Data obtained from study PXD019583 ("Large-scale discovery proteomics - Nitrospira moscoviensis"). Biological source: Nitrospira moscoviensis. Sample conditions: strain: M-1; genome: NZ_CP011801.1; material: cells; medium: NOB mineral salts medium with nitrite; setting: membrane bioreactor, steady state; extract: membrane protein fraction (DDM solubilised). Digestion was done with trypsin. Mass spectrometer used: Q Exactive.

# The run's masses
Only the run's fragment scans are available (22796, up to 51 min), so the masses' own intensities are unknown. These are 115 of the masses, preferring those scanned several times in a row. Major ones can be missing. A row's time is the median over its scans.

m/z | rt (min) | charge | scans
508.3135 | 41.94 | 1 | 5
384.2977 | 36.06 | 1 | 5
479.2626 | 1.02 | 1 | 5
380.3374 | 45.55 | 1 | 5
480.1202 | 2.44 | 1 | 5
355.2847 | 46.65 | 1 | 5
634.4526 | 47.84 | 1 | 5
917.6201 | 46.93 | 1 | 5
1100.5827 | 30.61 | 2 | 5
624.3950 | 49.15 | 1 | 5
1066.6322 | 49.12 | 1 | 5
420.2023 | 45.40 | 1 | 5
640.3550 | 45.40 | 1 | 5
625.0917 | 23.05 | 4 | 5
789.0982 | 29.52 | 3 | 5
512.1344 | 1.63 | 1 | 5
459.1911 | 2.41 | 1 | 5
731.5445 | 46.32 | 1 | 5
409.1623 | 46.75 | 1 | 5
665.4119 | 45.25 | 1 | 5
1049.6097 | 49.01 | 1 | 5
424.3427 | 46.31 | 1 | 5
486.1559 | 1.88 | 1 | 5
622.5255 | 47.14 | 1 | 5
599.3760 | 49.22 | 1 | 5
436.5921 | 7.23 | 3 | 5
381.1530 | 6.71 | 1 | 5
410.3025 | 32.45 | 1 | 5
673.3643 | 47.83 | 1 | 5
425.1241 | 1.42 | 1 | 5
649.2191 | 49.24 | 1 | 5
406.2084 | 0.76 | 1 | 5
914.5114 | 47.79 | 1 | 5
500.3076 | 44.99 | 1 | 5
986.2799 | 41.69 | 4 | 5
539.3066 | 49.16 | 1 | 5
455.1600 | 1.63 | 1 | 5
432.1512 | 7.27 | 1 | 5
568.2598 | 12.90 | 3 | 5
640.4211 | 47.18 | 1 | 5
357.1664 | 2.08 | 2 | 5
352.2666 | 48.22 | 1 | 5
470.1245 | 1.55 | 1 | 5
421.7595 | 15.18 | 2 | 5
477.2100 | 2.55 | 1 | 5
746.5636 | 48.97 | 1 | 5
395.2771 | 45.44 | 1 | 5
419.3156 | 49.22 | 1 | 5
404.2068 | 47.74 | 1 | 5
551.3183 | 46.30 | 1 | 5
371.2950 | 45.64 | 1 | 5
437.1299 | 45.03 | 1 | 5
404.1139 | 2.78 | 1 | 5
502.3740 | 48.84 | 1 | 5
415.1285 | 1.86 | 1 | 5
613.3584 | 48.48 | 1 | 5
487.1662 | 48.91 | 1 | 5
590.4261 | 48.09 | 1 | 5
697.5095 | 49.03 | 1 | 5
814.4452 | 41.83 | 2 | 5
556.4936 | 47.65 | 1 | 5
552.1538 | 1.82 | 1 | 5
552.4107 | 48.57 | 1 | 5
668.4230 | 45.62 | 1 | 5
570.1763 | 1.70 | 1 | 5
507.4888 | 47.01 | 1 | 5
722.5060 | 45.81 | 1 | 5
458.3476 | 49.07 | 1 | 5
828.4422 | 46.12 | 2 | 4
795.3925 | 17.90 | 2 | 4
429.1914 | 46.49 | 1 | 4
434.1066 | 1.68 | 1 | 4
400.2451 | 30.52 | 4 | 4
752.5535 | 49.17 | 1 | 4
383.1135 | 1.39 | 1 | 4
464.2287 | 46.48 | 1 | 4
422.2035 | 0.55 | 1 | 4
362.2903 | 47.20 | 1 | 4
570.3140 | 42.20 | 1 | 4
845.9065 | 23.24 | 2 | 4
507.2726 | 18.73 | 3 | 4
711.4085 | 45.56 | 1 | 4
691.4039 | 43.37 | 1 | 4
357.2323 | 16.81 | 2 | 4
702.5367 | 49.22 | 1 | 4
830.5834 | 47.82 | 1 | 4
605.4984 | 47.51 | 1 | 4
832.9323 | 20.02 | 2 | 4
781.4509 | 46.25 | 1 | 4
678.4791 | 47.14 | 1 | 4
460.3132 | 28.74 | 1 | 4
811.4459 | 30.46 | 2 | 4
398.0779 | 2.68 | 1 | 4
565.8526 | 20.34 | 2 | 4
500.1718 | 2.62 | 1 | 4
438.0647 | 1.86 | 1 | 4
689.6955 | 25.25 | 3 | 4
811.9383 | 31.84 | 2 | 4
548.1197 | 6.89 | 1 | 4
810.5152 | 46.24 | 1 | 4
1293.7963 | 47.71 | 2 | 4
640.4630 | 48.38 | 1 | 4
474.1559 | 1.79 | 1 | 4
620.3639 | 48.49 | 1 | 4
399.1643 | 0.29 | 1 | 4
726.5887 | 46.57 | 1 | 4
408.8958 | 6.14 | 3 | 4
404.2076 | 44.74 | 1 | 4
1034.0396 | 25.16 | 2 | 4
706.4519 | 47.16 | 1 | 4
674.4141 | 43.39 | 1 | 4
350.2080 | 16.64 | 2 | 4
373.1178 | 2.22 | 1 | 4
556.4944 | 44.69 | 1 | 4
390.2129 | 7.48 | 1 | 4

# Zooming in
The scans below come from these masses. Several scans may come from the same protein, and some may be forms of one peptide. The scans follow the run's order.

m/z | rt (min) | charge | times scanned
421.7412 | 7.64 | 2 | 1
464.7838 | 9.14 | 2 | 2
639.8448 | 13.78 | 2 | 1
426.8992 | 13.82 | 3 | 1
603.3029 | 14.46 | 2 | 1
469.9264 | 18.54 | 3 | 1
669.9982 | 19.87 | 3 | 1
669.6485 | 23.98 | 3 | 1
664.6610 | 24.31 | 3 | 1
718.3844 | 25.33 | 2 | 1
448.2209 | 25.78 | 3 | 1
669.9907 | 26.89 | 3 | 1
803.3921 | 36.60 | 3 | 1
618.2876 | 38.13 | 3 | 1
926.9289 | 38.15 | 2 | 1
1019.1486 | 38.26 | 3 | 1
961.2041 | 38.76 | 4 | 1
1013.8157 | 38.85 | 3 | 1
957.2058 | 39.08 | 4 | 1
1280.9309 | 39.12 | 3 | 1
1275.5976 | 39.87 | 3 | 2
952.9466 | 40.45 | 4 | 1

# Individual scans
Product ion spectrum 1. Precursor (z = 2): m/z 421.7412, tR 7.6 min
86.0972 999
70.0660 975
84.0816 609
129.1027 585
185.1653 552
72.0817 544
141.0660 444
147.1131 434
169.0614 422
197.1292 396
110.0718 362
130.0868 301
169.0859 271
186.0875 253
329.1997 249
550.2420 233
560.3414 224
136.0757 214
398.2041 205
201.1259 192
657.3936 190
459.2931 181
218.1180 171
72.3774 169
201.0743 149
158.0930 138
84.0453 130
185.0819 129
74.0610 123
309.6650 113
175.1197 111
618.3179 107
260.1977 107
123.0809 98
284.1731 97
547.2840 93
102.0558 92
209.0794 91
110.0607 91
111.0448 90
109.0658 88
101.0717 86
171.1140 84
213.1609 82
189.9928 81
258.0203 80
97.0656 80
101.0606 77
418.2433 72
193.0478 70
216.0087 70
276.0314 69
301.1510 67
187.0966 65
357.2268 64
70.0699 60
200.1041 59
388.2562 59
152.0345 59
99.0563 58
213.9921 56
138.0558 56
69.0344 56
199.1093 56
Fragment ions:
| m/z | ion |
|---|---|
| 147.11 | y1 |
| 260.20 | y2 |
| 388.26 | y3 |
| 459.29 | y4 |
| 560.34 | y5 |
| 657.39 | y6 |
| 329.20 | y6 2+ |
| 186.09 | b2 |
| 129.10 | y1-H2O |
| 130.09 | y1-NH3 |
| 169.06 | b2-NH3 |
| 158.09 | a2 |
| 301.15 | int TAQ |
| 398.20 | int PTAQ |
| 70.07 | immonium P |
| 74.06 | immonium T |
| 84.05 | immonium Q-NH3 |
| 84.08 | immonium K-NH3 |
| 86.10 | immonium L/I |
| 101.07 | immonium Q |
Hits:
1. ANPTAQLK [99%]
Source protein: Peptidoglycan-associated protein (pal, A0A0K2GHI3)

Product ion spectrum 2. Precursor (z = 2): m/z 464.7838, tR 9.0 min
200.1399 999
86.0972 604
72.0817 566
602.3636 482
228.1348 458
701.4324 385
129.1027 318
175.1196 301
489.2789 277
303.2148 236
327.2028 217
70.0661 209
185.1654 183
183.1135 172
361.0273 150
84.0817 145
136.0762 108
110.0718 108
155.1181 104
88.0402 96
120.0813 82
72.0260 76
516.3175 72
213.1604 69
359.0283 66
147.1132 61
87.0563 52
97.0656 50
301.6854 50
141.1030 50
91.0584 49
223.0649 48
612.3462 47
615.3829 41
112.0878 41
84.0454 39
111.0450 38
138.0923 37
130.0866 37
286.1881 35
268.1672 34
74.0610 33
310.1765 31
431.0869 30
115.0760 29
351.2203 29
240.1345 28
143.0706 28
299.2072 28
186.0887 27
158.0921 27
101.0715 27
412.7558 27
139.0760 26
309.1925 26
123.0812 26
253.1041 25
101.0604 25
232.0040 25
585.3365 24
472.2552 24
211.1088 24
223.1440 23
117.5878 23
Fragment ions:
| m/z | ion |
|---|---|
| 175.12 | y1 |
| 303.21 | y2 |
| 489.28 | y4 |
| 602.36 | y5 |
| 301.69 | y5 2+ |
| 701.43 | y6 |
| 351.22 | y6 2+ |
| 228.13 | b2 |
| 327.20 | b3 |
| 158.09 | y1-NH3 |
| 286.19 | y2-NH3 |
| 472.26 | y4-NH3 |
| 585.34 | y5-NH3 |
| 211.11 | b2-NH3 |
| 309.19 | b3-H2O |
| 310.18 | b3-NH3 |
| 87.06 | a1 |
| 200.14 | a2 |
| 299.21 | a3 |
| 185.17 | int LV-CO |
| 213.16 | int LV |
| 72.08 | immonium V |
| 84.05 | immonium E-H2O |
| 84.08 | immonium K-NH3 |
| 86.10 | immonium L/I |
| 112.09 | immonium R-NH3 |
Hits:
1. NLVLGEKR [98%]
Source protein: Peptidoglycan-associated protein (pal, A0A0K2GHI3)

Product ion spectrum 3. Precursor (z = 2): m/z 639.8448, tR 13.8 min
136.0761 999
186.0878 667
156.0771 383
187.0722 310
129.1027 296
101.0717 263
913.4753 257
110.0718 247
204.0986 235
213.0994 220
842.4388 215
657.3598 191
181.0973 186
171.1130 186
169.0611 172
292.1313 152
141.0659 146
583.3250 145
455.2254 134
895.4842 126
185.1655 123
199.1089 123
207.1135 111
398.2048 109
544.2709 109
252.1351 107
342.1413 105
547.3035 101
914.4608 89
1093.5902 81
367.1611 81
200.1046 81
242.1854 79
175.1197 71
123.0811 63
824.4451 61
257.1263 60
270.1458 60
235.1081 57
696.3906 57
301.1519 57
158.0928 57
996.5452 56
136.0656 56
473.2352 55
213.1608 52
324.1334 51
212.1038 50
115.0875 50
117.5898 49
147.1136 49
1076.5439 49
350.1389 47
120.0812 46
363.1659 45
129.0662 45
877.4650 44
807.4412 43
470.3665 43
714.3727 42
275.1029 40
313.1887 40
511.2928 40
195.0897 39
Against scan 1, the neutral mass is about 436.21 Da heavier. The peaks in common include scan 1's b2. Moved by the same mass: that scan's y1 to 583.33 (y5 here), y2 to 696.39 (y6 here), y4 to 895.48 (y8 here), y5 to 996.55 (y9 here), y6 to 1093.59 (y10 here).
Fragment ions:
| m/z | ion |
|---|---|
| 156.08 | y1 |
| 213.10 | y2 |
| 342.14 | y3 |
| 583.33 | y5 |
| 696.39 | y6 |
| 895.48 | y8 |
| 996.55 | y9 |
| 1093.59 | y10 |
| 547.30 | y10 2+ |
| 186.09 | b2 |
| 455.23 | b5 |
| 195.09 | y2-H2O |
| 324.13 | y3-H2O |
| 169.06 | b2-NH3 |
| 367.16 | b4-NH3 |
| 807.44 | b8-NH3 |
| 158.09 | a2 |
| 252.14 | int PTA-H2O |
| 270.15 | int PTA |
| 301.15 | int TAQ |
| 313.19 | int AQL |
| 398.20 | int PTAQ |
| 101.07 | immonium Q |
| 110.07 | immonium H |
Hits:
1. ANPTAQLKIEGH [99%]
Source protein: Peptidoglycan-associated protein (pal, A0A0K2GHI3)

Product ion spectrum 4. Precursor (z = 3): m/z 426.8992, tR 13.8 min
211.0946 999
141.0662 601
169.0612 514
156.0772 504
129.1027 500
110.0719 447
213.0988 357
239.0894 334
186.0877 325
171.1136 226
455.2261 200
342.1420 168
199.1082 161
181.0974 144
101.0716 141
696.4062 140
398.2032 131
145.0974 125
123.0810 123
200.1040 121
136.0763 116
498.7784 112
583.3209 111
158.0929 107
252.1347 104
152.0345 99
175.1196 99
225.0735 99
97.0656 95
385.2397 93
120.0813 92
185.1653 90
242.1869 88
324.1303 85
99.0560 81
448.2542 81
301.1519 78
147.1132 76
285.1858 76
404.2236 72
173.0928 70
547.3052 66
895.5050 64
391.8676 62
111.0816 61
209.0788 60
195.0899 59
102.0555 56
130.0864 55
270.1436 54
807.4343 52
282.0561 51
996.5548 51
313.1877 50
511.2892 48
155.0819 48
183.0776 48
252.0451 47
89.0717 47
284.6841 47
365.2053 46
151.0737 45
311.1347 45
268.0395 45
Same neutral mass as scan 3, in a different charge state and at about the same time. Shared peaks include scan 3's y1, y2, y3, y5, y6, y8, y9 and y10 2+.
Fragment ions:
| m/z | ion |
|---|---|
| 156.08 | y1 |
| 213.10 | y2 |
| 342.14 | y3 |
| 583.32 | y5 |
| 696.41 | y6 |
| 895.51 | y8 |
| 448.25 | y8 2+ |
| 996.55 | y9 |
| 498.78 | y9 2+ |
| 547.31 | y10 2+ |
| 365.21 | y10 3+ |
| 186.09 | b2 |
| 455.23 | b5 |
| 195.09 | y2-H2O |
| 324.13 | y3-H2O |
| 169.06 | b2-NH3 |
| 807.43 | b8-NH3 |
| 404.22 | b8-NH3 2+ |
| 158.09 | a2 |
| 252.13 | int PTA-H2O |
| 270.14 | int PTA |
| 301.15 | int TAQ |
| 313.19 | int AQL |
| 398.20 | int PTAQ |
| 511.29 | int PTAQL |
| 101.07 | immonium Q |
| 102.06 | immonium E |
| 110.07 | immonium H |
Hits:
1. ANPTAQLKIEGH [99%]
Source protein: Peptidoglycan-associated protein (pal, A0A0K2GHI3)

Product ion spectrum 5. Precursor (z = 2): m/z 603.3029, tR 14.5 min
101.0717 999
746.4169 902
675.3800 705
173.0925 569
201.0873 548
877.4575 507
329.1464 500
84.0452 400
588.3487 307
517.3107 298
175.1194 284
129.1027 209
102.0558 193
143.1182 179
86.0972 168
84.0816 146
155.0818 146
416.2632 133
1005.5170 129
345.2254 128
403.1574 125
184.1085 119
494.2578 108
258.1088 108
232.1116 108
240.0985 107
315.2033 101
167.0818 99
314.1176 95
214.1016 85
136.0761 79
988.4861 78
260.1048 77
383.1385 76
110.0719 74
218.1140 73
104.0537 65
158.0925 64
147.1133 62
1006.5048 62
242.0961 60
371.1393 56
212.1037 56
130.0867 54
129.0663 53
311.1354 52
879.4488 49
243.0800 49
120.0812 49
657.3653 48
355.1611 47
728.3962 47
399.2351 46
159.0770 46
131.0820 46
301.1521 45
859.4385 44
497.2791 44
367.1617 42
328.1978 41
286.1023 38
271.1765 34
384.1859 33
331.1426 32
Fragment ions:
| m/z | ion |
|---|---|
| 175.12 | y1 |
| 345.23 | y3 |
| 416.26 | y4 |
| 517.31 | y5 |
| 588.35 | y6 |
| 675.38 | y7 |
| 746.42 | y8 |
| 877.46 | y9 |
| 1005.52 | y10 |
| 201.09 | b2 |
| 329.15 | b3 |
| 158.09 | y1-NH3 |
| 271.18 | y2-NH3 |
| 328.20 | y3-NH3 |
| 399.24 | y4-NH3 |
| 657.37 | y7-H2O |
| 988.49 | y10-NH3 |
| 494.26 | y10-H2O 2+ |
| 311.14 | b3-H2O |
| 173.09 | a2 |
| 301.15 | a3 |
| 129.07 | int AG |
| 131.08 | int AS-CO |
| 159.08 | int AS |
| 232.11 | int QM-CO |
| 240.10 | int EQ-H2O |
| 258.11 | int EQ |
| 260.10 | int QM |
| 331.14 | int QMA |
| 84.05 | immonium E-H2O |
| 86.10 | immonium L/I |
| 101.07 | immonium Q |
| 102.06 | immonium E |
| 104.05 | immonium M |
Hits:
1. AEQMASATAGLR [99%]
Source protein: Peptidoglycan-associated protein (pal, A0A0K2GHI3)

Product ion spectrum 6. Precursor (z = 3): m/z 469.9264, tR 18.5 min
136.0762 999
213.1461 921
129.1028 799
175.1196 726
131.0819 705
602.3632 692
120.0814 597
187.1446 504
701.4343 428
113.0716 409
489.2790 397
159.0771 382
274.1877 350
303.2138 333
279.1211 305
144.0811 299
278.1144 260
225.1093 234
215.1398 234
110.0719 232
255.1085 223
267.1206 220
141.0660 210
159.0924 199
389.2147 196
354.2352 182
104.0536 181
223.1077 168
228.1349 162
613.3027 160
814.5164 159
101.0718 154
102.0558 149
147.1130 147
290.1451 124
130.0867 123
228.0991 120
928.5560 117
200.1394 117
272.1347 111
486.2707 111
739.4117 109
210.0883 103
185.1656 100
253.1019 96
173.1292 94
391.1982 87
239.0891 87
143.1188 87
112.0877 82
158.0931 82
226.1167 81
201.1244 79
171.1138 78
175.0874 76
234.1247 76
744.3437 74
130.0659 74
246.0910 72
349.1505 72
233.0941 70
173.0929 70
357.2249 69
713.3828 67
Against scan 2, the neutral mass is about 479.20 Da heavier. Shared peaks include scan 2's y1, y2, y4, y5 and y6.
Fragment ions:
| m/z | ion |
|---|---|
| 175.12 | y1 |
| 303.21 | y2 |
| 489.28 | y4 |
| 602.36 | y5 |
| 701.43 | y6 |
| 814.52 | y7 |
| 928.56 | y8 |
| 159.08 | b2 |
| 158.09 | y1-NH3 |
| 141.07 | b2-H2O |
| 228.10 | b3-H2O |
| 131.08 | a2 |
| 349.15 | int AYN |
| 391.20 | int YNL |
| 102.06 | immonium E |
| 112.09 | immonium R-NH3 |
| 136.08 | immonium Y |
Hits:
1. GTSAYNLVLGEKR [99%]
Source protein: Peptidoglycan-associated protein (pal, A0A0K2GHI3)

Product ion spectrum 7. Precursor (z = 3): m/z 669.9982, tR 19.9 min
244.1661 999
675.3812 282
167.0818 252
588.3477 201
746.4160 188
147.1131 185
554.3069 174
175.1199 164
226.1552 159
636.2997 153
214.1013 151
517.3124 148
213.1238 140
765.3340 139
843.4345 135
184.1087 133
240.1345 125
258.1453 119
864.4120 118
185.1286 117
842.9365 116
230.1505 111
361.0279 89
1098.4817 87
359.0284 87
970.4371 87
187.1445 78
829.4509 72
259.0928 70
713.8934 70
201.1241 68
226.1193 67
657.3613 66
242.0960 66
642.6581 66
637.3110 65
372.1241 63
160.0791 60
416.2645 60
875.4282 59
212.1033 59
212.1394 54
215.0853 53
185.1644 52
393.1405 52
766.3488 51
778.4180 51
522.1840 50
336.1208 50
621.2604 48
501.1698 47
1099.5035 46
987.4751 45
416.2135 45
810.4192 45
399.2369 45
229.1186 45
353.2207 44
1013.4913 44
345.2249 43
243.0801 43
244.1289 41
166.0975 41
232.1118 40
Compared with scan 5, the neutral mass is about 802.38 Da heavier. Shared peaks include scan 5's y1, y3, y4, y5, y6, y7 and y8.
Fragment ions:
| m/z | ion |
|---|---|
| 175.12 | y1 |
| 345.22 | y3 |
| 416.26 | y4 |
| 517.31 | y5 |
| 588.35 | y6 |
| 675.38 | y7 |
| 746.42 | y8 |
| 810.42 | y15 2+ |
| 987.48 | b8 |
| 399.24 | y4-NH3 |
| 657.36 | y7-H2O |
| 875.43 | y9-H2O |
| 778.42 | y15-CH4SO 2+ |
| 242.10 | b2-H2O |
| 243.08 | b2-NH3 |
| 372.12 | b3-NH3 |
| 501.17 | b4-NH3 |
| 970.44 | b8-NH3 |
| 1098.48 | b9-NH3 |
| 232.11 | a2 |
| 226.12 | int ATA-H2O |
| 244.13 | int ATA |
Hits:
1. QMEEIRAEQM(ox)ASATAGLR [90%]
Source protein: Peptidoglycan-associated protein (pal, A0A0K2GHI3)

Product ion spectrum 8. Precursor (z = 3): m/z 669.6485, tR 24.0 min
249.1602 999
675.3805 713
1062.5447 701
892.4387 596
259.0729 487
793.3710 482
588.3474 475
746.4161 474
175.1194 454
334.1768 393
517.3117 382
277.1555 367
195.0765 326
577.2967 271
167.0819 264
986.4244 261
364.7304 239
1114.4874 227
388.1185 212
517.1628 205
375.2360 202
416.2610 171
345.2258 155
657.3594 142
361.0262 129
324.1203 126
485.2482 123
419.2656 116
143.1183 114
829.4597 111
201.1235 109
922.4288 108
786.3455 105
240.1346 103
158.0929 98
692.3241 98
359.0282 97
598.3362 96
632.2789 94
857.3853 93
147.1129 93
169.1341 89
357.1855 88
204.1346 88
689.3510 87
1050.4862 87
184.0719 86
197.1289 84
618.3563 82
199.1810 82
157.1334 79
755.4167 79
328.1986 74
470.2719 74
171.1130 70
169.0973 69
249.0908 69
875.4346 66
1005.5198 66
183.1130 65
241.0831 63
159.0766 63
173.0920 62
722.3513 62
Against scan 7, this peptide measures about 1.05 Da lighter. Shared peaks include that scan's y1, y3, y4, y5, y6, y7 and y8. Shifted by that mass: that scan's b8 to 986.42.
Fragment ions:
| m/z | ion |
|---|---|
| 175.12 | y1 |
| 345.23 | y3 |
| 416.26 | y4 |
| 517.31 | y5 |
| 588.35 | y6 |
| 675.38 | y7 |
| 746.42 | y8 |
| 689.35 | y13 2+ |
| 259.07 | b2 |
| 388.12 | b3 |
| 517.16 | b4 |
| 786.35 | b6 |
| 857.39 | b7 |
| 986.42 | b8 |
| 1114.49 | b9 |
| 158.09 | y1-NH3 |
| 328.20 | y3-NH3 |
| 829.46 | y9-CH4SO |
| 875.43 | y9-H2O |
| 195.08 | b2-CH4SO |
| 324.12 | b3-CH4SO |
| 722.35 | b6-CH4SO |
| 922.43 | b8-CH4SO |
| 1050.49 | b9-CH4SO |
| 470.27 | int EIRA |
| 485.25 | int RAEQ |
Hits:
1. (pyro)-QM(ox)EEIRAEQM(ox)ASATAGLR [99%]
Source protein: Peptidoglycan-associated protein (pal, A0A0K2GHI3)

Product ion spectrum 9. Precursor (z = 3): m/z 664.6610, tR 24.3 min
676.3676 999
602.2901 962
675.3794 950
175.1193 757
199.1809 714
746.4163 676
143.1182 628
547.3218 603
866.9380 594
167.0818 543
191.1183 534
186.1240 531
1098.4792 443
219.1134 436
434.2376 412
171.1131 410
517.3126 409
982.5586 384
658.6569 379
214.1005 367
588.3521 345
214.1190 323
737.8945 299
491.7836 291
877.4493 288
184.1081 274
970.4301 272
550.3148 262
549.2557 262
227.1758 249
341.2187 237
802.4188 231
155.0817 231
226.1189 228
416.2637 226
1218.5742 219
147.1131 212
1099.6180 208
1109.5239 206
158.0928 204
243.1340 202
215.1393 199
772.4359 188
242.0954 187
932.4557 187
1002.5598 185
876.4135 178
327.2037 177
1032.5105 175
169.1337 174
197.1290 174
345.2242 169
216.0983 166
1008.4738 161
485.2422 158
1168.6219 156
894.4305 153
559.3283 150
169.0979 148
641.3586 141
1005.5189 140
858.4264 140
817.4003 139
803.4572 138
Relative to scan 7, this peptide measures about 16.01 Da lighter. The peaks in common include scan 7's y1, y3, y4, y5, y6, y7 and y8. Moved by the same mass, divided by the ion's charge: that scan's y15 2+ to 802.42.
Fragment ions:
| m/z | ion |
|---|---|
| 175.12 | y1 |
| 345.22 | y3 |
| 416.26 | y4 |
| 517.31 | y5 |
| 588.35 | y6 |
| 675.38 | y7 |
| 746.42 | y8 |
| 877.45 | y9 |
| 1005.52 | y10 |
| 737.89 | y14 2+ |
| 802.42 | y15 2+ |
| 866.94 | y16 2+ |
| 932.46 | y17 2+ |
| 858.43 | b7 |
| 158.09 | y1-NH3 |
| 242.10 | b2-H2O |
| 970.43 | b8-NH3 |
| 1098.48 | b9-NH3 |
| 549.26 | b9-H2O 2+ |
| 658.66 | precursor-H2O 3+ |
Hits:
1. QMEEIRAEQMASATAGLR [99%]
Source protein: Peptidoglycan-associated protein (pal, A0A0K2GHI3)

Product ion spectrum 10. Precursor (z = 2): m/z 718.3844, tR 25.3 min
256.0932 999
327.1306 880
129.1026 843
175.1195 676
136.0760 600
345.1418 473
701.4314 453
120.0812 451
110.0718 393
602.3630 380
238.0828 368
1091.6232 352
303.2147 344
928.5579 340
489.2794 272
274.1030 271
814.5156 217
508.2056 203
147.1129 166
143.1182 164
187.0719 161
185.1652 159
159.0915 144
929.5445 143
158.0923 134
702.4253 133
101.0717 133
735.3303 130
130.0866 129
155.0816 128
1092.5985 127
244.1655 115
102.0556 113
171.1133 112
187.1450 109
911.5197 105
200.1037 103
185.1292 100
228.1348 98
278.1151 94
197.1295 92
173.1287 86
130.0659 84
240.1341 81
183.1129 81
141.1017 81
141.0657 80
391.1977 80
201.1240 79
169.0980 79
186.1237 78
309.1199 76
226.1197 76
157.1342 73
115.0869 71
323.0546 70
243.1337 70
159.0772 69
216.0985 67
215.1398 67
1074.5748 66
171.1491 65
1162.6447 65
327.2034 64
Against scan 6, the neutral mass is about 28.00 Da heavier. The peaks in common include scan 6's y1, y2, y4, y5, y6, y7 and y8. Shifted by that mass: that scan's b2 to 187.07.
Fragment ions:
| m/z | ion |
|---|---|
| 175.12 | y1 |
| 303.21 | y2 |
| 489.28 | y4 |
| 602.36 | y5 |
| 701.43 | y6 |
| 814.52 | y7 |
| 928.56 | y8 |
| 1091.62 | y9 |
| 187.07 | b2 |
| 274.10 | b3 |
| 345.14 | b4 |
| 508.21 | b5 |
| 735.33 | b7 |
| 158.09 | y1-NH3 |
| 256.09 | b3-H2O |
| 327.13 | b4-H2O |
| 159.08 | a2 |
| 143.12 | int LG-CO |
| 171.11 | int LG |
| 228.13 | int NL |
| 278.12 | int YN |
| 327.20 | int NLV |
| 391.20 | int YNL |
| 102.06 | immonium E |
| 136.08 | immonium Y |
Hits:
1. (fo)-GTSAYNLVLGEKR [90%]
Source protein: Peptidoglycan-associated protein (pal, A0A0K2GHI3)

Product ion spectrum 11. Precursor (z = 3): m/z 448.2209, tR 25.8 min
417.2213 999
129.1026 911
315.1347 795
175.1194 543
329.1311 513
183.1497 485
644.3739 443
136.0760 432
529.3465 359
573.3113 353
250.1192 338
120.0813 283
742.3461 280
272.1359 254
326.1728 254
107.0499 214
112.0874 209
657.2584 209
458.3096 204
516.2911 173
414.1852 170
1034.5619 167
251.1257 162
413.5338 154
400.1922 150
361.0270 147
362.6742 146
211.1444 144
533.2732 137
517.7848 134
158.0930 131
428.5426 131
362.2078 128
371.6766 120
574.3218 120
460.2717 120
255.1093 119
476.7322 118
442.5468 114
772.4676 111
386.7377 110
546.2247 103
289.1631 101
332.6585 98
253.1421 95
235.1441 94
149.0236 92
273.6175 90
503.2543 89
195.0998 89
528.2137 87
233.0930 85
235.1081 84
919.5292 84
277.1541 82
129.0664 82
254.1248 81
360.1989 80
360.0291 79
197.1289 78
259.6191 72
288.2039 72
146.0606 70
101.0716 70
Fragment ions:
| m/z | ion |
|---|---|
| 175.12 | y1 |
| 289.16 | y2 |
| 360.20 | y3 |
| 417.22 | y4 |
| 516.29 | y5 |
| 573.31 | y6 |
| 476.73 | y9 2+ |
| 533.27 | y10 2+ |
| 657.26 | b5 |
| 158.09 | y1-NH3 |
| 272.14 | y2-NH3 |
| 400.19 | y4-NH3 |
| 250.12 | a2 |
| 442.55 | precursor-NH3 3+ |
| 112.09 | immonium R-NH3 |
| 136.08 | immonium Y |
Hits:
1. NYLVELGVGANR + a calcium ion in place of two protons (+37.947 Da) (site open) [90%]
Source protein: Peptidoglycan-associated protein (pal, A0A0K2GHI3)

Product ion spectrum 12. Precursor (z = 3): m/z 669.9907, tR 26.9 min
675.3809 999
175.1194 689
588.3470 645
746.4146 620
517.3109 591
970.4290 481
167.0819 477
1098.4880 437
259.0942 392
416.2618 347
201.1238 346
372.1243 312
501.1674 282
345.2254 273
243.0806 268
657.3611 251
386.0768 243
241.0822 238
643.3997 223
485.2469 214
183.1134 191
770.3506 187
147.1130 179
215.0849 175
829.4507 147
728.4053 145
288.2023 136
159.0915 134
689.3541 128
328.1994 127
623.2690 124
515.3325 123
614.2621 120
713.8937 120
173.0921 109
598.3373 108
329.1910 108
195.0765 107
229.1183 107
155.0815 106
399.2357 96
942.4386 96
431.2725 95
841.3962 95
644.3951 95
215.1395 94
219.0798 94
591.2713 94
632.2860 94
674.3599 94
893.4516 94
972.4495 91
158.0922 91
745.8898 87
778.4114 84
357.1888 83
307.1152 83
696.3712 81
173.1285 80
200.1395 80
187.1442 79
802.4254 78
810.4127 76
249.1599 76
The same precursor as scan 7, but 7 min later. Shared peaks include scan 7's y1, y3, y4, y5, y6, y7, y8 and y15 2+.
Fragment ions:
| m/z | ion |
|---|---|
| 175.12 | y1 |
| 288.20 | y2 |
| 345.23 | y3 |
| 416.26 | y4 |
| 517.31 | y5 |
| 588.35 | y6 |
| 675.38 | y7 |
| 746.41 | y8 |
| 893.45 | y9 |
| 689.35 | y13 2+ |
| 745.89 | y14 2+ |
| 810.41 | y15 2+ |
| 158.09 | y1-NH3 |
| 328.20 | y3-NH3 |
| 399.24 | y4-NH3 |
| 657.36 | y7-H2O |
| 329.19 | y7-H2O 2+ |
| 728.41 | y8-H2O |
| 829.45 | y9-CH4SO |
| 713.89 | y14-CH4SO 2+ |
| 778.41 | y15-CH4SO 2+ |
| 243.08 | b2-NH3 |
| 372.12 | b3-NH3 |
| 501.17 | b4-NH3 |
| 770.35 | b6-NH3 |
| 841.40 | b7-NH3 |
| 970.43 | b8-NH3 |
| 1098.49 | b9-NH3 |
| 623.27 | b10-NH3 2+ |
| 155.08 | int AT-H2O |
| 173.09 | int AT |
| 219.08 | int M(ox)A |
| 241.08 | int EE-H2O |
| 259.09 | int EE |
| 357.19 | int RAE |
| 485.25 | int RAEQ |
Hits:
1. QMEEIRAEQM(ox)ASATAGLR [99%]
Source protein: Peptidoglycan-associated protein (pal, A0A0K2GHI3)

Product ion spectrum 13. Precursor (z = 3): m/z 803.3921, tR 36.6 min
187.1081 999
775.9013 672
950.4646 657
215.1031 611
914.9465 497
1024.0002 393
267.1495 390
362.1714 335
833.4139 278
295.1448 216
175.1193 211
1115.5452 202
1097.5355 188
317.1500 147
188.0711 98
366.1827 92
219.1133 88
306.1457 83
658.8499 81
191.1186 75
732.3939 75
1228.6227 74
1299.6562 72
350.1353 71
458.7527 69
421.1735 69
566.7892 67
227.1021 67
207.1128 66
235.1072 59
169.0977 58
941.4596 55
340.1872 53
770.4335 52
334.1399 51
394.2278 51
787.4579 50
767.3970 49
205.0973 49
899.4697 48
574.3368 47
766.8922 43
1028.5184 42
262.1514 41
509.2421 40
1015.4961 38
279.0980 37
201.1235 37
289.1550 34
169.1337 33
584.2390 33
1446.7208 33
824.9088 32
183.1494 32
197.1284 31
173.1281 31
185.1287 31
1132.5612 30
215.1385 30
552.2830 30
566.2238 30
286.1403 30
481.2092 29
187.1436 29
Fragment ions:
| m/z | ion |
|---|---|
| 175.12 | y1 |
| 262.15 | y2 |
| 574.34 | y5 |
| 787.46 | y7 |
| 394.23 | y7 2+ |
| 458.75 | y8 2+ |
| 566.79 | y10 2+ |
| 658.85 | y12 2+ |
| 775.90 | y14 2+ |
| 833.41 | y15 2+ |
| 914.95 | y16 2+ |
| 950.46 | y17 2+ |
| 1024.00 | y18 2+ |
| 1097.54 | y19 2+ |
| 215.10 | b2 |
| 362.17 | b3 |
| 509.24 | b4 |
| 770.43 | y7-NH3 |
| 899.47 | y8-NH3 |
| 1028.52 | y9-NH3 |
| 1115.55 | y10-NH3 |
| 1228.62 | y11-NH3 |
| 1299.66 | y12-NH3 |
| 766.89 | y14-H2O 2+ |
| 824.91 | y15-NH3 2+ |
| 941.46 | y17-H2O 2+ |
| 187.11 | a2 |
| 173.13 | int IS-CO |
| 185.13 | int AI |
| 191.12 | int FA-CO |
| 201.12 | int IS |
| 207.11 | int AY-CO |
| 219.11 | int FA |
| 235.11 | int AY |
| 267.15 | int FF-CO |
| 279.10 | int YD |
| 295.14 | int FF |
| 306.15 | int SFA |
| 350.14 | int AYD |
| 366.18 | int FFA |
| 421.17 | int DSFA |
| 767.40 | y14-H2O 2+ isotope |
Hits:
1. DVFFAYDSFAISEEGRQALSR [99%]
Source protein: Peptidoglycan-associated protein (pal, A0A0K2GHI3)

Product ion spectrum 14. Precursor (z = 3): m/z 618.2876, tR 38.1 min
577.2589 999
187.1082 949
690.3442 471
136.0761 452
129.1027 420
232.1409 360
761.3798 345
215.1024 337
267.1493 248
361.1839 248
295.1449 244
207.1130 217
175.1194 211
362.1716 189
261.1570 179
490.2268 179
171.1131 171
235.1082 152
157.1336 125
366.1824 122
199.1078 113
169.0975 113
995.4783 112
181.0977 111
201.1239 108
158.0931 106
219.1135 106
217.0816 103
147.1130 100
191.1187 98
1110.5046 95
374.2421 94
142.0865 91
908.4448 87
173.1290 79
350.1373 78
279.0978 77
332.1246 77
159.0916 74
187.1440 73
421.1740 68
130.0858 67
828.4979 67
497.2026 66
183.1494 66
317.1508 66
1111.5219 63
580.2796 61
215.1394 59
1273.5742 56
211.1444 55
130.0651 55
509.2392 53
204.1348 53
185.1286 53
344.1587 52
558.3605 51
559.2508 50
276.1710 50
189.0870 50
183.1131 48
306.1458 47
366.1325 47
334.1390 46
Relative to scan 13, the neutral mass is about 555.31 Da lighter. Shared peaks include scan 13's b2, b3, b4 and y1. Moved by the same mass, divided by the ion's charge: that scan's y7 to 232.14 (y2 here), y8 2+ to 181.10 (y3 2+ here).
Fragment ions:
| m/z | ion |
|---|---|
| 175.12 | y1 |
| 232.14 | y2 |
| 361.18 | y3 |
| 181.10 | y3 2+ |
| 490.23 | y4 |
| 577.26 | y5 |
| 690.34 | y6 |
| 761.38 | y7 |
| 908.44 | y8 |
| 995.48 | y9 |
| 1110.50 | y10 |
| 1273.57 | y11 |
| 215.10 | b2 |
| 362.17 | b3 |
| 509.24 | b4 |
| 580.28 | b5 |
| 158.09 | y1-NH3 |
| 559.25 | y5-H2O |
| 344.16 | b3-H2O |
| 187.11 | a2 |
| 157.13 | int AI-CO |
| 173.13 | int IS-CO |
| 183.11 | int IS-H2O |
| 185.13 | int AI |
| 189.09 | int SE-CO |
| 191.12 | int FA-CO |
| 201.12 | int IS |
| 207.11 | int AY-CO |
| 217.08 | int SE |
| 219.11 | int FA |
| 235.11 | int AY |
| 267.15 | int FF-CO |
| 279.10 | int YD |
| 295.14 | int FF |
| 306.15 | int SFA |
| 350.14 | int AYD |
| 366.13 | int YDS |
| 366.18 | int FFA |
| 421.17 | int DSFA |
| 497.20 | int FAYD |
| 136.08 | immonium Y |
Hits:
1. DVFFAYDSFAISEEGR [99%]
Source protein: Peptidoglycan-associated protein (pal, A0A0K2GHI3)

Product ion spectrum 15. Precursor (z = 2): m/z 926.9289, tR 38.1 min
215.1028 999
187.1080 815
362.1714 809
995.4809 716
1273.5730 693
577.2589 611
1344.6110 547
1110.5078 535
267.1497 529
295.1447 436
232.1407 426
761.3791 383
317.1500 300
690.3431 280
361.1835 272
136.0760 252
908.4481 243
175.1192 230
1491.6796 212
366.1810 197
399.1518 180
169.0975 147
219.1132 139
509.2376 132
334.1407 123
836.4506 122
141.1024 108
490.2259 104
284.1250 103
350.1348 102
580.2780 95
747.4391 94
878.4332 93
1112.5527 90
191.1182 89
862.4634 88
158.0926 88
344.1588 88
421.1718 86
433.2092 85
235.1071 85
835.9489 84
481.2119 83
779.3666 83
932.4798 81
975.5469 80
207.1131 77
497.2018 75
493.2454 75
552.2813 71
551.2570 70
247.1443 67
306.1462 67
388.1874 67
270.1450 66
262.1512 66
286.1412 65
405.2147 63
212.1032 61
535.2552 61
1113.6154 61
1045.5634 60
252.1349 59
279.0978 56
Same neutral mass as scan 14, in a different charge state and at about the same time. Recurring here: that scan's y4, y5, y6, y7, y8, y9, y10 and y11.
Fragment ions:
| m/z | ion |
|---|---|
| 175.12 | y1 |
| 232.14 | y2 |
| 361.18 | y3 |
| 490.23 | y4 |
| 577.26 | y5 |
| 690.34 | y6 |
| 761.38 | y7 |
| 908.45 | y8 |
| 995.48 | y9 |
| 1110.51 | y10 |
| 1273.57 | y11 |
| 1344.61 | y12 |
| 1491.68 | y13 |
| 215.10 | b2 |
| 362.17 | b3 |
| 509.24 | b4 |
| 580.28 | b5 |
| 158.09 | y1-NH3 |
| 344.16 | b3-H2O |
| 187.11 | a2 |
| 552.28 | a5 |
| 191.12 | int FA-CO |
| 207.11 | int AY-CO |
| 219.11 | int FA |
| 235.11 | int AY |
| 247.14 | int VF |
| 267.15 | int FF-CO |
| 279.10 | int YD |
| 295.14 | int FF |
| 306.15 | int SFA |
| 350.13 | int AYD |
| 366.18 | int FFA |
| 421.17 | int DSFA |
| 497.20 | int FAYD |
| 136.08 | immonium Y |
Hits:
1. DVFFAYDSFAISEEGR [99%]
Source protein: Peptidoglycan-associated protein (pal, A0A0K2GHI3)

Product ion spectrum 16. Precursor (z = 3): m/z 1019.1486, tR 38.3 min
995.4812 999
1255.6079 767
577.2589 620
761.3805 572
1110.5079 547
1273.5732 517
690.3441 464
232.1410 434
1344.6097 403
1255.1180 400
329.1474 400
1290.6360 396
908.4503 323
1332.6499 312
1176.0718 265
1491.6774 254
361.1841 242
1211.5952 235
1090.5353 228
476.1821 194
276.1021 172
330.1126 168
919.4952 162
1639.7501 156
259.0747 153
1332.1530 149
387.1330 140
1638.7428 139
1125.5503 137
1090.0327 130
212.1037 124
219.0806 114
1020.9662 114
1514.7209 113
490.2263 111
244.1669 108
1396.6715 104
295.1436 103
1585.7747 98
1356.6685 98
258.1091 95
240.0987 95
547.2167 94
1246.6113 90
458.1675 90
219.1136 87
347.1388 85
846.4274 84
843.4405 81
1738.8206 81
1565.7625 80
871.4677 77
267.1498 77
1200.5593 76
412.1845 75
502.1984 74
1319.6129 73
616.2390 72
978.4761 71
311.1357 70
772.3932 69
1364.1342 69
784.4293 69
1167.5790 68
Against scan 15, the neutral mass is about 1202.58 Da heavier. The peaks in common include that scan's y6, y7, y8, y9, y10, y11, y12 and y13.
Fragment ions:
| m/z | ion |
|---|---|
| 232.14 | y2 |
| 361.18 | y3 |
| 490.23 | y4 |
| 577.26 | y5 |
| 690.34 | y6 |
| 761.38 | y7 |
| 908.45 | y8 |
| 995.48 | y9 |
| 1110.51 | y10 |
| 1273.57 | y11 |
| 1344.61 | y12 |
| 1491.68 | y13 |
| 1638.74 | y14 |
| 1090.03 | y19 2+ |
| 1125.55 | y20 2+ |
| 1176.07 | y21 2+ |
| 1211.60 | y22 2+ |
| 1255.12 | y23 2+ |
| 1290.64 | y24 2+ |
| 1364.13 | y25 2+ |
| 329.15 | b3 |
| 476.18 | b4 |
| 547.22 | b5 |
| 311.14 | b3-H2O |
| 412.18 | b4-CH4SO |
| 458.17 | b4-H2O |
| 616.24 | b6-H2O |
| 219.08 | int M(ox)A |
| 219.11 | int FA |
| 240.10 | int EQ-H2O |
| 258.11 | int EQ |
| 267.15 | int FF-CO |
| 276.10 | int QM(ox) |
| 295.14 | int FF |
| 347.14 | int QM(ox)A |
| 1090.54 | y19 2+ isotope |
| 1639.75 | y14 isotope |
Hits:
1. AEQM(ox)ASATAGLRDVFFAYDSFAISEEGR [99%]
Source protein: Peptidoglycan-associated protein (pal, A0A0K2GHI3)

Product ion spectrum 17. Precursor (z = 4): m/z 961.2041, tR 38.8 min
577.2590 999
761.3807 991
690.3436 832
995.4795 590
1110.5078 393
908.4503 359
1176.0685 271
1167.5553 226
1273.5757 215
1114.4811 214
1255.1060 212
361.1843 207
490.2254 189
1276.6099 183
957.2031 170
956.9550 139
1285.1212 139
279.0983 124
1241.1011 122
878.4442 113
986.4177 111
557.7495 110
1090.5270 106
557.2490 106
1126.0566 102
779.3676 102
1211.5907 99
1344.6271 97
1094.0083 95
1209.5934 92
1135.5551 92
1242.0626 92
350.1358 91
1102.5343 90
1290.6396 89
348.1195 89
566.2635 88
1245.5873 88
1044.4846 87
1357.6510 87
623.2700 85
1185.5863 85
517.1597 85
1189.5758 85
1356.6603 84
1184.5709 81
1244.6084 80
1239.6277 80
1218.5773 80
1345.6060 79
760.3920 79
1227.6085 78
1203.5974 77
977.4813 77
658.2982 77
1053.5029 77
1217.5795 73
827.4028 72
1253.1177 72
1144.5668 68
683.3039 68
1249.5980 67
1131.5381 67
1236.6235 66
Against scan 16, the neutral mass is about 786.36 Da heavier. Recurring here: that scan's y8, y9, y10, y11, y12, y22 2+, y23 2+ and y24 2+.
Fragment ions:
| m/z | ion |
|---|---|
| 361.18 | y3 |
| 490.23 | y4 |
| 577.26 | y5 |
| 690.34 | y6 |
| 761.38 | y7 |
| 908.45 | y8 |
| 995.48 | y9 |
| 1110.51 | y10 |
| 1273.58 | y11 |
| 1344.63 | y12 |
| 1211.59 | y22 2+ |
| 1255.11 | y23 2+ |
| 1290.64 | y24 2+ |
| 1189.58 | y32 3+ |
| 566.26 | b9 2+ |
| 1102.53 | b20 2+ |
| 1176.07 | b21 2+ |
| 1249.60 | b22 2+ |
| 1285.12 | b23 2+ |
| 977.48 | y9-H2O |
| 517.16 | b4-NH3 |
| 986.42 | b8-NH3 |
| 1114.48 | b9-NH3 |
| 557.25 | b9-H2O 2+ |
| 557.75 | b9-NH3 2+ |
| 623.27 | b10-NH3 2+ |
| 658.30 | b11-H2O 2+ |
| 1044.48 | b19-NH3 2+ |
| 1094.01 | b20-NH3 2+ |
| 1167.56 | b21-NH3 2+ |
| 1276.61 | b23-NH3 2+ |
| 1357.65 | b24-H2O 2+ |
| 956.96 | precursor-NH3 4+ |
| 279.10 | int YD |
| 350.14 | int AYD |
| 957.20 | precursor-NH3 4+ isotope |
Hits:
1. QM(ox)EEIRAEQMASATAGLRDVFFAYDSFAISEEGR [98%]
Source protein: Peptidoglycan-associated protein (pal, A0A0K2GHI3)

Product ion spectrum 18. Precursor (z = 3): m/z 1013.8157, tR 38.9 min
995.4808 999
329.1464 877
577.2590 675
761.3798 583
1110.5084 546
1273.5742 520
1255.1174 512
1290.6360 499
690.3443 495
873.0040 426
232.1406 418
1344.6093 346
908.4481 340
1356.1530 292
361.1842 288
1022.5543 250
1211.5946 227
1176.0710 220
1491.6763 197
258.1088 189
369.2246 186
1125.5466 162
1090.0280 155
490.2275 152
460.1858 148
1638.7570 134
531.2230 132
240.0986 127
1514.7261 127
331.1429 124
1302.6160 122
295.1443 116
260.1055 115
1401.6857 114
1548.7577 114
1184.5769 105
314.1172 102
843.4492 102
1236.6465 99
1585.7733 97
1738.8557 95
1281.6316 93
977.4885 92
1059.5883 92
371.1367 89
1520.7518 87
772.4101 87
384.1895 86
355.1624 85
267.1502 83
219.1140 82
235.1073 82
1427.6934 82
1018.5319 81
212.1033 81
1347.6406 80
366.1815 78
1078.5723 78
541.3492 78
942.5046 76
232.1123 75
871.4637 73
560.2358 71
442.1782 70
Against scan 16, this peptide measures about 16.00 Da lighter. The peaks in common include that scan's y13, y14, y19 2+, y20 2+, y21 2+, y22 2+, y23 2+ and y24 2+. Moved by the same mass, divided by the ion's charge: scan 16's b4 to 460.19, b5 to 531.22, y25 2+ to 1356.15.
Fragment ions:
| m/z | ion |
|---|---|
| 232.14 | y2 |
| 361.18 | y3 |
| 490.23 | y4 |
| 577.26 | y5 |
| 690.34 | y6 |
| 761.38 | y7 |
| 908.45 | y8 |
| 995.48 | y9 |
| 1110.51 | y10 |
| 1273.57 | y11 |
| 1344.61 | y12 |
| 1491.68 | y13 |
| 1638.76 | y14 |
| 1090.03 | y19 2+ |
| 1125.55 | y20 2+ |
| 1176.07 | y21 2+ |
| 1211.59 | y22 2+ |
| 1255.12 | y23 2+ |
| 1290.64 | y24 2+ |
| 1356.15 | y25 2+ |
| 329.15 | b3 |
| 460.19 | b4 |
| 531.22 | b5 |
| 1302.62 | b13 |
| 1401.69 | b14 |
| 1548.76 | b15 |
| 560.24 | y5-NH3 |
| 1281.63 | y24-H2O 2+ |
| 1347.64 | y25-NH3 2+ |
| 442.18 | b4-H2O |
| 1520.75 | a15 |
| 219.11 | int FA |
| 232.11 | int QM-CO |
| 235.11 | int AY |
| 240.10 | int EQ-H2O |
| 258.11 | int EQ |
| 260.11 | int QM |
| 267.15 | int FF-CO |
| 295.14 | int FF |
| 331.14 | int QMA |
| 366.18 | int FFA |
Hits:
1. AEQMASATAGLRDVFFAYDSFAISEEGR [99%]
Source protein: Peptidoglycan-associated protein (pal, A0A0K2GHI3)

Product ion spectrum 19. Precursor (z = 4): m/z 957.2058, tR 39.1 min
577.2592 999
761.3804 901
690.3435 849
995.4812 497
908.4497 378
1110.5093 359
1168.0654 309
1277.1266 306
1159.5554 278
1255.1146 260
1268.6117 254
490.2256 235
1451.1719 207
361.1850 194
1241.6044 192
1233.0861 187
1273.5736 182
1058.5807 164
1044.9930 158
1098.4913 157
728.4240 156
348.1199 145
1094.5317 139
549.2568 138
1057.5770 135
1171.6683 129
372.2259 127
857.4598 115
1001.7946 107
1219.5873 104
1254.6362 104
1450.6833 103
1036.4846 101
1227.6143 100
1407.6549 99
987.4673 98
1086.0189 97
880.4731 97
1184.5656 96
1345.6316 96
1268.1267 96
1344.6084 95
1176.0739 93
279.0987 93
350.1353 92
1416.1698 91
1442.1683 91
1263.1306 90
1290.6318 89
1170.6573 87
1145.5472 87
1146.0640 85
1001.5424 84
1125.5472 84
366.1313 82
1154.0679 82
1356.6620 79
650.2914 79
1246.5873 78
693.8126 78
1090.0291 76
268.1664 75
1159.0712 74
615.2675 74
Against scan 17, the neutral mass is about 15.99 Da lighter. Shared peaks include that scan's y7, y8, y9, y10, y11, y12, y23 2+ and y24 2+. Moved by the same mass, divided by the ion's charge: that scan's b20 2+ to 1094.53, b21 2+ to 1168.07, b22 2+ to 1241.60, b23 2+ to 1277.13.
Fragment ions:
| m/z | ion |
|---|---|
| 361.19 | y3 |
| 490.23 | y4 |
| 577.26 | y5 |
| 690.34 | y6 |
| 761.38 | y7 |
| 908.45 | y8 |
| 995.48 | y9 |
| 1110.51 | y10 |
| 1273.57 | y11 |
| 1344.61 | y12 |
| 1090.03 | y19 2+ |
| 1125.55 | y20 2+ |
| 1176.07 | y21 2+ |
| 1255.11 | y23 2+ |
| 1290.63 | y24 2+ |
| 987.47 | b8 |
| 1044.99 | b19 2+ |
| 1094.53 | b20 2+ |
| 1168.07 | b21 2+ |
| 1241.60 | b22 2+ |
| 1277.13 | b23 2+ |
| 1416.17 | b25 2+ |
| 1246.59 | y23-NH3 2+ |
| 1098.49 | b9-NH3 |
| 549.26 | b9-H2O 2+ |
| 615.27 | b10-NH3 2+ |
| 650.29 | b11-H2O 2+ |
| 693.81 | b12-H2O 2+ |
| 1036.48 | b19-NH3 2+ |
| 1086.02 | b20-NH3 2+ |
| 1159.56 | b21-NH3 2+ |
| 1233.09 | b22-NH3 2+ |
| 1268.61 | b23-NH3 2+ |
| 1407.65 | b25-NH3 2+ |
| 1450.68 | b26-H2O 2+ |
| 1451.17 | b26-NH3 2+ |
| 279.10 | int YD |
| 348.12 | int YDS-H2O |
| 350.14 | int AYD |
| 366.13 | int YDS |
Hits:
1. QMEEIRAEQMASATAGLRDVFFAYDSFAISEEGR [99%]
Source protein: Peptidoglycan-associated protein (pal, A0A0K2GHI3)

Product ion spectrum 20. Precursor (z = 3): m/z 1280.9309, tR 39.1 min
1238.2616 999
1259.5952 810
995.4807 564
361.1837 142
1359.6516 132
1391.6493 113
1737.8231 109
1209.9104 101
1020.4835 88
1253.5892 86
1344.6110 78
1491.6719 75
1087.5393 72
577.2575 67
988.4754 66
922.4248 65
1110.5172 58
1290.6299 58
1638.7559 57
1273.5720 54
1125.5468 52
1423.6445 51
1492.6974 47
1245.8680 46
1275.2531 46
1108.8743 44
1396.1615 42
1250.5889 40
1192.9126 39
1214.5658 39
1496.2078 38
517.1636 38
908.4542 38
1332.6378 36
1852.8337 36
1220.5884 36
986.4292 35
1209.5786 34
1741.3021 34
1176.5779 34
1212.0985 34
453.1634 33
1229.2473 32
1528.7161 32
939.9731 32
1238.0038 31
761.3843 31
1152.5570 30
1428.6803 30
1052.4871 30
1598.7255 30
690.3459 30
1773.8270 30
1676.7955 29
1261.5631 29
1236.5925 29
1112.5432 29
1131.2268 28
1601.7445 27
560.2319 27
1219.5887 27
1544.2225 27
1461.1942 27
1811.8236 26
Against scan 17, the neutral mass is about 1.02 Da lighter. Recurring here: that scan's y6, y7, y8, y9, y10, y11, y12 and y24 2+.
Fragment ions:
| m/z | ion |
|---|---|
| 361.18 | y3 |
| 577.26 | y5 |
| 690.35 | y6 |
| 761.38 | y7 |
| 908.45 | y8 |
| 995.48 | y9 |
| 1110.52 | y10 |
| 1273.57 | y11 |
| 1344.61 | y12 |
| 1491.67 | y13 |
| 1638.76 | y14 |
| 1737.82 | y15 |
| 1852.83 | y16 |
| 1125.55 | y20 2+ |
| 1290.63 | y24 2+ |
| 1492.70 | y27 2+ |
| 517.16 | b4 |
| 986.43 | b8 |
| 1052.49 | b19 2+ |
| 1423.64 | b25 2+ |
| 560.23 | y5-NH3 |
| 453.16 | b4-CH4SO |
| 922.42 | b8-CH4SO |
| 1598.73 | b15-CH4SO |
| 1259.60 | precursor-CH4SO 3+ |
| 1275.25 | precursor-NH3 3+ |
Hits:
1. (pyro)-QM(ox)EEIRAEQM(ox)ASATAGLRDVFFAYDSFAISEEGR [99%]
Source protein: Peptidoglycan-associated protein (pal, A0A0K2GHI3)

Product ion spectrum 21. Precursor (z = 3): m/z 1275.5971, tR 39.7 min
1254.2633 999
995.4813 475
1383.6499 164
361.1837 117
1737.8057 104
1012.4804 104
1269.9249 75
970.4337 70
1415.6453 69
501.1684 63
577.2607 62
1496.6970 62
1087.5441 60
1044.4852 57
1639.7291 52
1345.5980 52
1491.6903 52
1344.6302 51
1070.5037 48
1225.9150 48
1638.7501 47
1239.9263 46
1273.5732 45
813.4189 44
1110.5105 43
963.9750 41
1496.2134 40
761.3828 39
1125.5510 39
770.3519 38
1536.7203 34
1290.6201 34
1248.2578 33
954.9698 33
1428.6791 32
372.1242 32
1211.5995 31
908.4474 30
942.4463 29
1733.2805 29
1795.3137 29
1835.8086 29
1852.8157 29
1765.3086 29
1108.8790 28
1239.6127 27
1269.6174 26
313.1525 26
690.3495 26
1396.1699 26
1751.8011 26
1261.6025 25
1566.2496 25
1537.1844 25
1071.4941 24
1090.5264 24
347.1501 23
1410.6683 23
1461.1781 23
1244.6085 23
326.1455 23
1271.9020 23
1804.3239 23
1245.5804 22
Compared with scan 20, this peptide measures about 16.00 Da lighter. The peaks in common include scan 20's y10, y11, y12, y13, y14, y15, y20 2+ and y24 2+. Moved by the same mass, divided by the ion's charge: scan 20's b4 to 501.17, b8 to 970.43, b19 2+ to 1044.49, b25 2+ to 1415.65.
Fragment ions:
| m/z | ion |
|---|---|
| 361.18 | y3 |
| 577.26 | y5 |
| 690.35 | y6 |
| 761.38 | y7 |
| 908.45 | y8 |
| 995.48 | y9 |
| 1110.51 | y10 |
| 1273.57 | y11 |
| 1344.63 | y12 |
| 1491.69 | y13 |
| 1638.75 | y14 |
| 1737.81 | y15 |
| 1125.55 | y20 2+ |
| 1211.60 | y22 2+ |
| 1290.62 | y24 2+ |
| 372.12 | b3 |
| 501.17 | b4 |
| 770.35 | b6 |
| 970.43 | b8 |
| 1044.49 | b19 2+ |
| 1415.65 | b25 2+ |
| 1835.81 | y16-NH3 |
| 1254.26 | precursor-CH4SO 3+ |
| 1269.92 | precursor-NH3 3+ |
Hits:
1. (pyro)-QMEEIRAEQM(ox)ASATAGLRDVFFAYDSFAISEEGR [99%]
Source protein: Peptidoglycan-associated protein (pal, A0A0K2GHI3)

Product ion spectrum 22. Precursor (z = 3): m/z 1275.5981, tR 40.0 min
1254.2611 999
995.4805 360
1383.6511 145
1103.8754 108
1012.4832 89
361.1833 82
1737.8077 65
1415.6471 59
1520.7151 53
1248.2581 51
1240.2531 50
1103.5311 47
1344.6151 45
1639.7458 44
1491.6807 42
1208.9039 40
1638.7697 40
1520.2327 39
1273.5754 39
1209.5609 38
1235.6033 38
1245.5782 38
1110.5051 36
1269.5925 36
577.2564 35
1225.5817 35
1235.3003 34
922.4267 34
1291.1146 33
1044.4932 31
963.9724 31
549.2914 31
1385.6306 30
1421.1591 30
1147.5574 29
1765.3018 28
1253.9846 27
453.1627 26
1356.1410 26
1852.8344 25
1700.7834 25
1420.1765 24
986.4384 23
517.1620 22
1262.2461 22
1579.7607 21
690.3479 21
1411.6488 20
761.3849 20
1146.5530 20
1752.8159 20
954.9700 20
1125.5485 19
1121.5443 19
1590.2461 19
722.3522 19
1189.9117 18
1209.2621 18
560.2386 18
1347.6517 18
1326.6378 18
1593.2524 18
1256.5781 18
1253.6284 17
The same precursor as scan 21 and at about the same time. A modification may sit on another residue here, which would move the fragments between the two sites. The peaks in common include scan 21's y9, y10, y11, y12, y13, y14, y15 and y20 2+.
Fragment ions:
| m/z | ion |
|---|---|
| 361.18 | y3 |
| 577.26 | y5 |
| 690.35 | y6 |
| 761.38 | y7 |
| 995.48 | y9 |
| 1110.51 | y10 |
| 1273.58 | y11 |
| 1344.62 | y12 |
| 1491.68 | y13 |
| 1638.77 | y14 |
| 1737.81 | y15 |
| 1852.83 | y16 |
| 1125.55 | y20 2+ |
| 1356.14 | y25 2+ |
| 1420.18 | y26 2+ |
| 1520.23 | y28 2+ |
| 1146.55 | y31 3+ |
| 517.16 | b4 |
| 986.44 | b8 |
| 1044.49 | b19 2+ |
| 1415.65 | b25 2+ |
| 560.24 | y5-NH3 |
| 1347.65 | y25-NH3 2+ |
| 1411.65 | y26-NH3 2+ |
| 453.16 | b4-CH4SO |
| 722.35 | b6-CH4SO |
| 922.43 | b8-CH4SO |
| 1639.75 | b16-CH4SO |
| 1254.26 | precursor-CH4SO 3+ |
| 1269.59 | precursor-H2O 3+ |
Hits:
1. (pyro)-QM(ox)EEIRAEQMASATAGLRDVFFAYDSFAISEEGR [99%]
Source protein: Peptidoglycan-associated protein (pal, A0A0K2GHI3)

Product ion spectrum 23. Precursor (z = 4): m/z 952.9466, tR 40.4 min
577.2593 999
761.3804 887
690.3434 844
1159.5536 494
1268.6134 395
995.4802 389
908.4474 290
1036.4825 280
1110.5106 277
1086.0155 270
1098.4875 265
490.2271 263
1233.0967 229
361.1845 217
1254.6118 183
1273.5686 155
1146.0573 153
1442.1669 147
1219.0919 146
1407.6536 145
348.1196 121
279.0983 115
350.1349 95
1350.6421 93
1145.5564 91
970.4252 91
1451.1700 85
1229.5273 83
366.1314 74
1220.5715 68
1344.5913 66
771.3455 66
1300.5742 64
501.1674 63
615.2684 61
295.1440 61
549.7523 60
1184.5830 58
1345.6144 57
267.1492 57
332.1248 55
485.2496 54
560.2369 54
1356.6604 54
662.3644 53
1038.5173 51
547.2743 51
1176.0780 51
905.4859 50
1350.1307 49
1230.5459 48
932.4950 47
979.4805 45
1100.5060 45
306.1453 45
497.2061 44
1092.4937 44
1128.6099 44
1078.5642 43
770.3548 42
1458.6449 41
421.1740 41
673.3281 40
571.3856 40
Compared with scan 21, the neutral mass is about 16.01 Da lighter. Shared peaks include scan 21's y3, y5, y6, y7, y8, y9, y10 and y11. Moved by the same mass, divided by the ion's charge: that scan's b19 2+ to 1036.48, b25 2+ to 1407.65.
Fragment ions:
| m/z | ion |
|---|---|
| 361.18 | y3 |
| 490.23 | y4 |
| 577.26 | y5 |
| 690.34 | y6 |
| 761.38 | y7 |
| 908.45 | y8 |
| 995.48 | y9 |
| 1110.51 | y10 |
| 1273.57 | y11 |
| 1344.59 | y12 |
| 1176.08 | y21 2+ |
| 501.17 | b4 |
| 770.35 | b6 |
| 970.43 | b8 |
| 1098.49 | b9 |
| 549.75 | b9 2+ |
| 1229.53 | b10 |
| 615.27 | b10 2+ |
| 1300.57 | b11 |
| 1458.64 | b13 |
| 1036.48 | b19 2+ |
| 1086.02 | b20 2+ |
| 1159.55 | b21 2+ |
| 1233.10 | b22 2+ |
| 1268.61 | b23 2+ |
| 1350.13 | b24 2+ |
| 1407.65 | b25 2+ |
| 1451.17 | b26 2+ |
| 560.24 | y5-NH3 |
| 673.33 | y6-NH3 |
| 1092.49 | y10-H2O |
| 771.35 | b14-H2O 2+ |
| 1442.17 | b26-H2O 2+ |
| 267.15 | int FF-CO |
| 279.10 | int YD |
| 295.14 | int FF |
| 306.15 | int SFA |
| 348.12 | int YDS-H2O |
| 350.13 | int AYD |
| 366.13 | int YDS |
| 421.17 | int DSFA |
| 485.25 | int RAEQ |
| 497.21 | int FAYD |
| 1350.64 | b24 2+ isotope |
Hits:
1. (pyro)-QMEEIRAEQMASATAGLRDVFFAYDSFAISEEGR [99%]
Source protein: Peptidoglycan-associated protein (pal, A0A0K2GHI3)

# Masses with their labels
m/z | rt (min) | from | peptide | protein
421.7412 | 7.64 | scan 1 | ANPTAQLK | pal
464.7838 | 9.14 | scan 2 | NLVLGEKR | pal
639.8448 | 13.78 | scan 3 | ANPTAQLKIEGH | pal
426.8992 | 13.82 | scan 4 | ANPTAQLKIEGH | pal
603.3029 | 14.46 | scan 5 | AEQMASATAGLR | pal
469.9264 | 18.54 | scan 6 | GTSAYNLVLGEKR | pal
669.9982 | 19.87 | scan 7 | QMEEIRAEQM(ox)ASATAGLR | pal
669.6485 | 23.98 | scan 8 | (pyro)-QM(ox)EEIRAEQM(ox)ASATAGLR | pal
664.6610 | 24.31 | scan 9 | QMEEIRAEQMASATAGLR | pal
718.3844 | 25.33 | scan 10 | (fo)-GTSAYNLVLGEKR | pal
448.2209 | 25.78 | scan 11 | NYLVELGVGANR, carrying a calcium ion in place of two protons (+37.947 Da) at an undetermined site | pal
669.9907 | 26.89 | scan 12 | QMEEIRAEQM(ox)ASATAGLR | pal
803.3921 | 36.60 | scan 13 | DVFFAYDSFAISEEGRQALSR | pal
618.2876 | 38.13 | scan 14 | DVFFAYDSFAISEEGR | pal
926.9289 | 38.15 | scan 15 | DVFFAYDSFAISEEGR | pal
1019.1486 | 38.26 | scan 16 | AEQM(ox)ASATAGLRDVFFAYDSFAISEEGR | pal
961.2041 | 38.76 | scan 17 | QM(ox)EEIRAEQMASATAGLRDVFFAYDSFAISEEGR | pal
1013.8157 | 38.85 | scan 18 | AEQMASATAGLRDVFFAYDSFAISEEGR | pal
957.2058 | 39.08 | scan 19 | QMEEIRAEQMASATAGLRDVFFAYDSFAISEEGR | pal
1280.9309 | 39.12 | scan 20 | (pyro)-QM(ox)EEIRAEQM(ox)ASATAGLRDVFFAYDSFAISEEGR | pal
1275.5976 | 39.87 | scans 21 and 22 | (pyro)-QMEEIRAEQM(ox)ASATAGLRDVFFAYDSFAISEEGR | pal
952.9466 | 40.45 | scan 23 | (pyro)-QMEEIRAEQMASATAGLRDVFFAYDSFAISEEGR | pal

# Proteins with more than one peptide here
- Scans 1, 2, 3, 4, 5, 6, 7, 8, 9, 10, 11, 12, 13, 14, 15, 16, 17, 18, 19, 20, 21, 22 and 23: 11 peptides of Peptidoglycan-associated protein (pal, A0A0K2GHI3). These scans cover residues 121-159, 166-177, 182-194 and 200-211 of its 246 residues.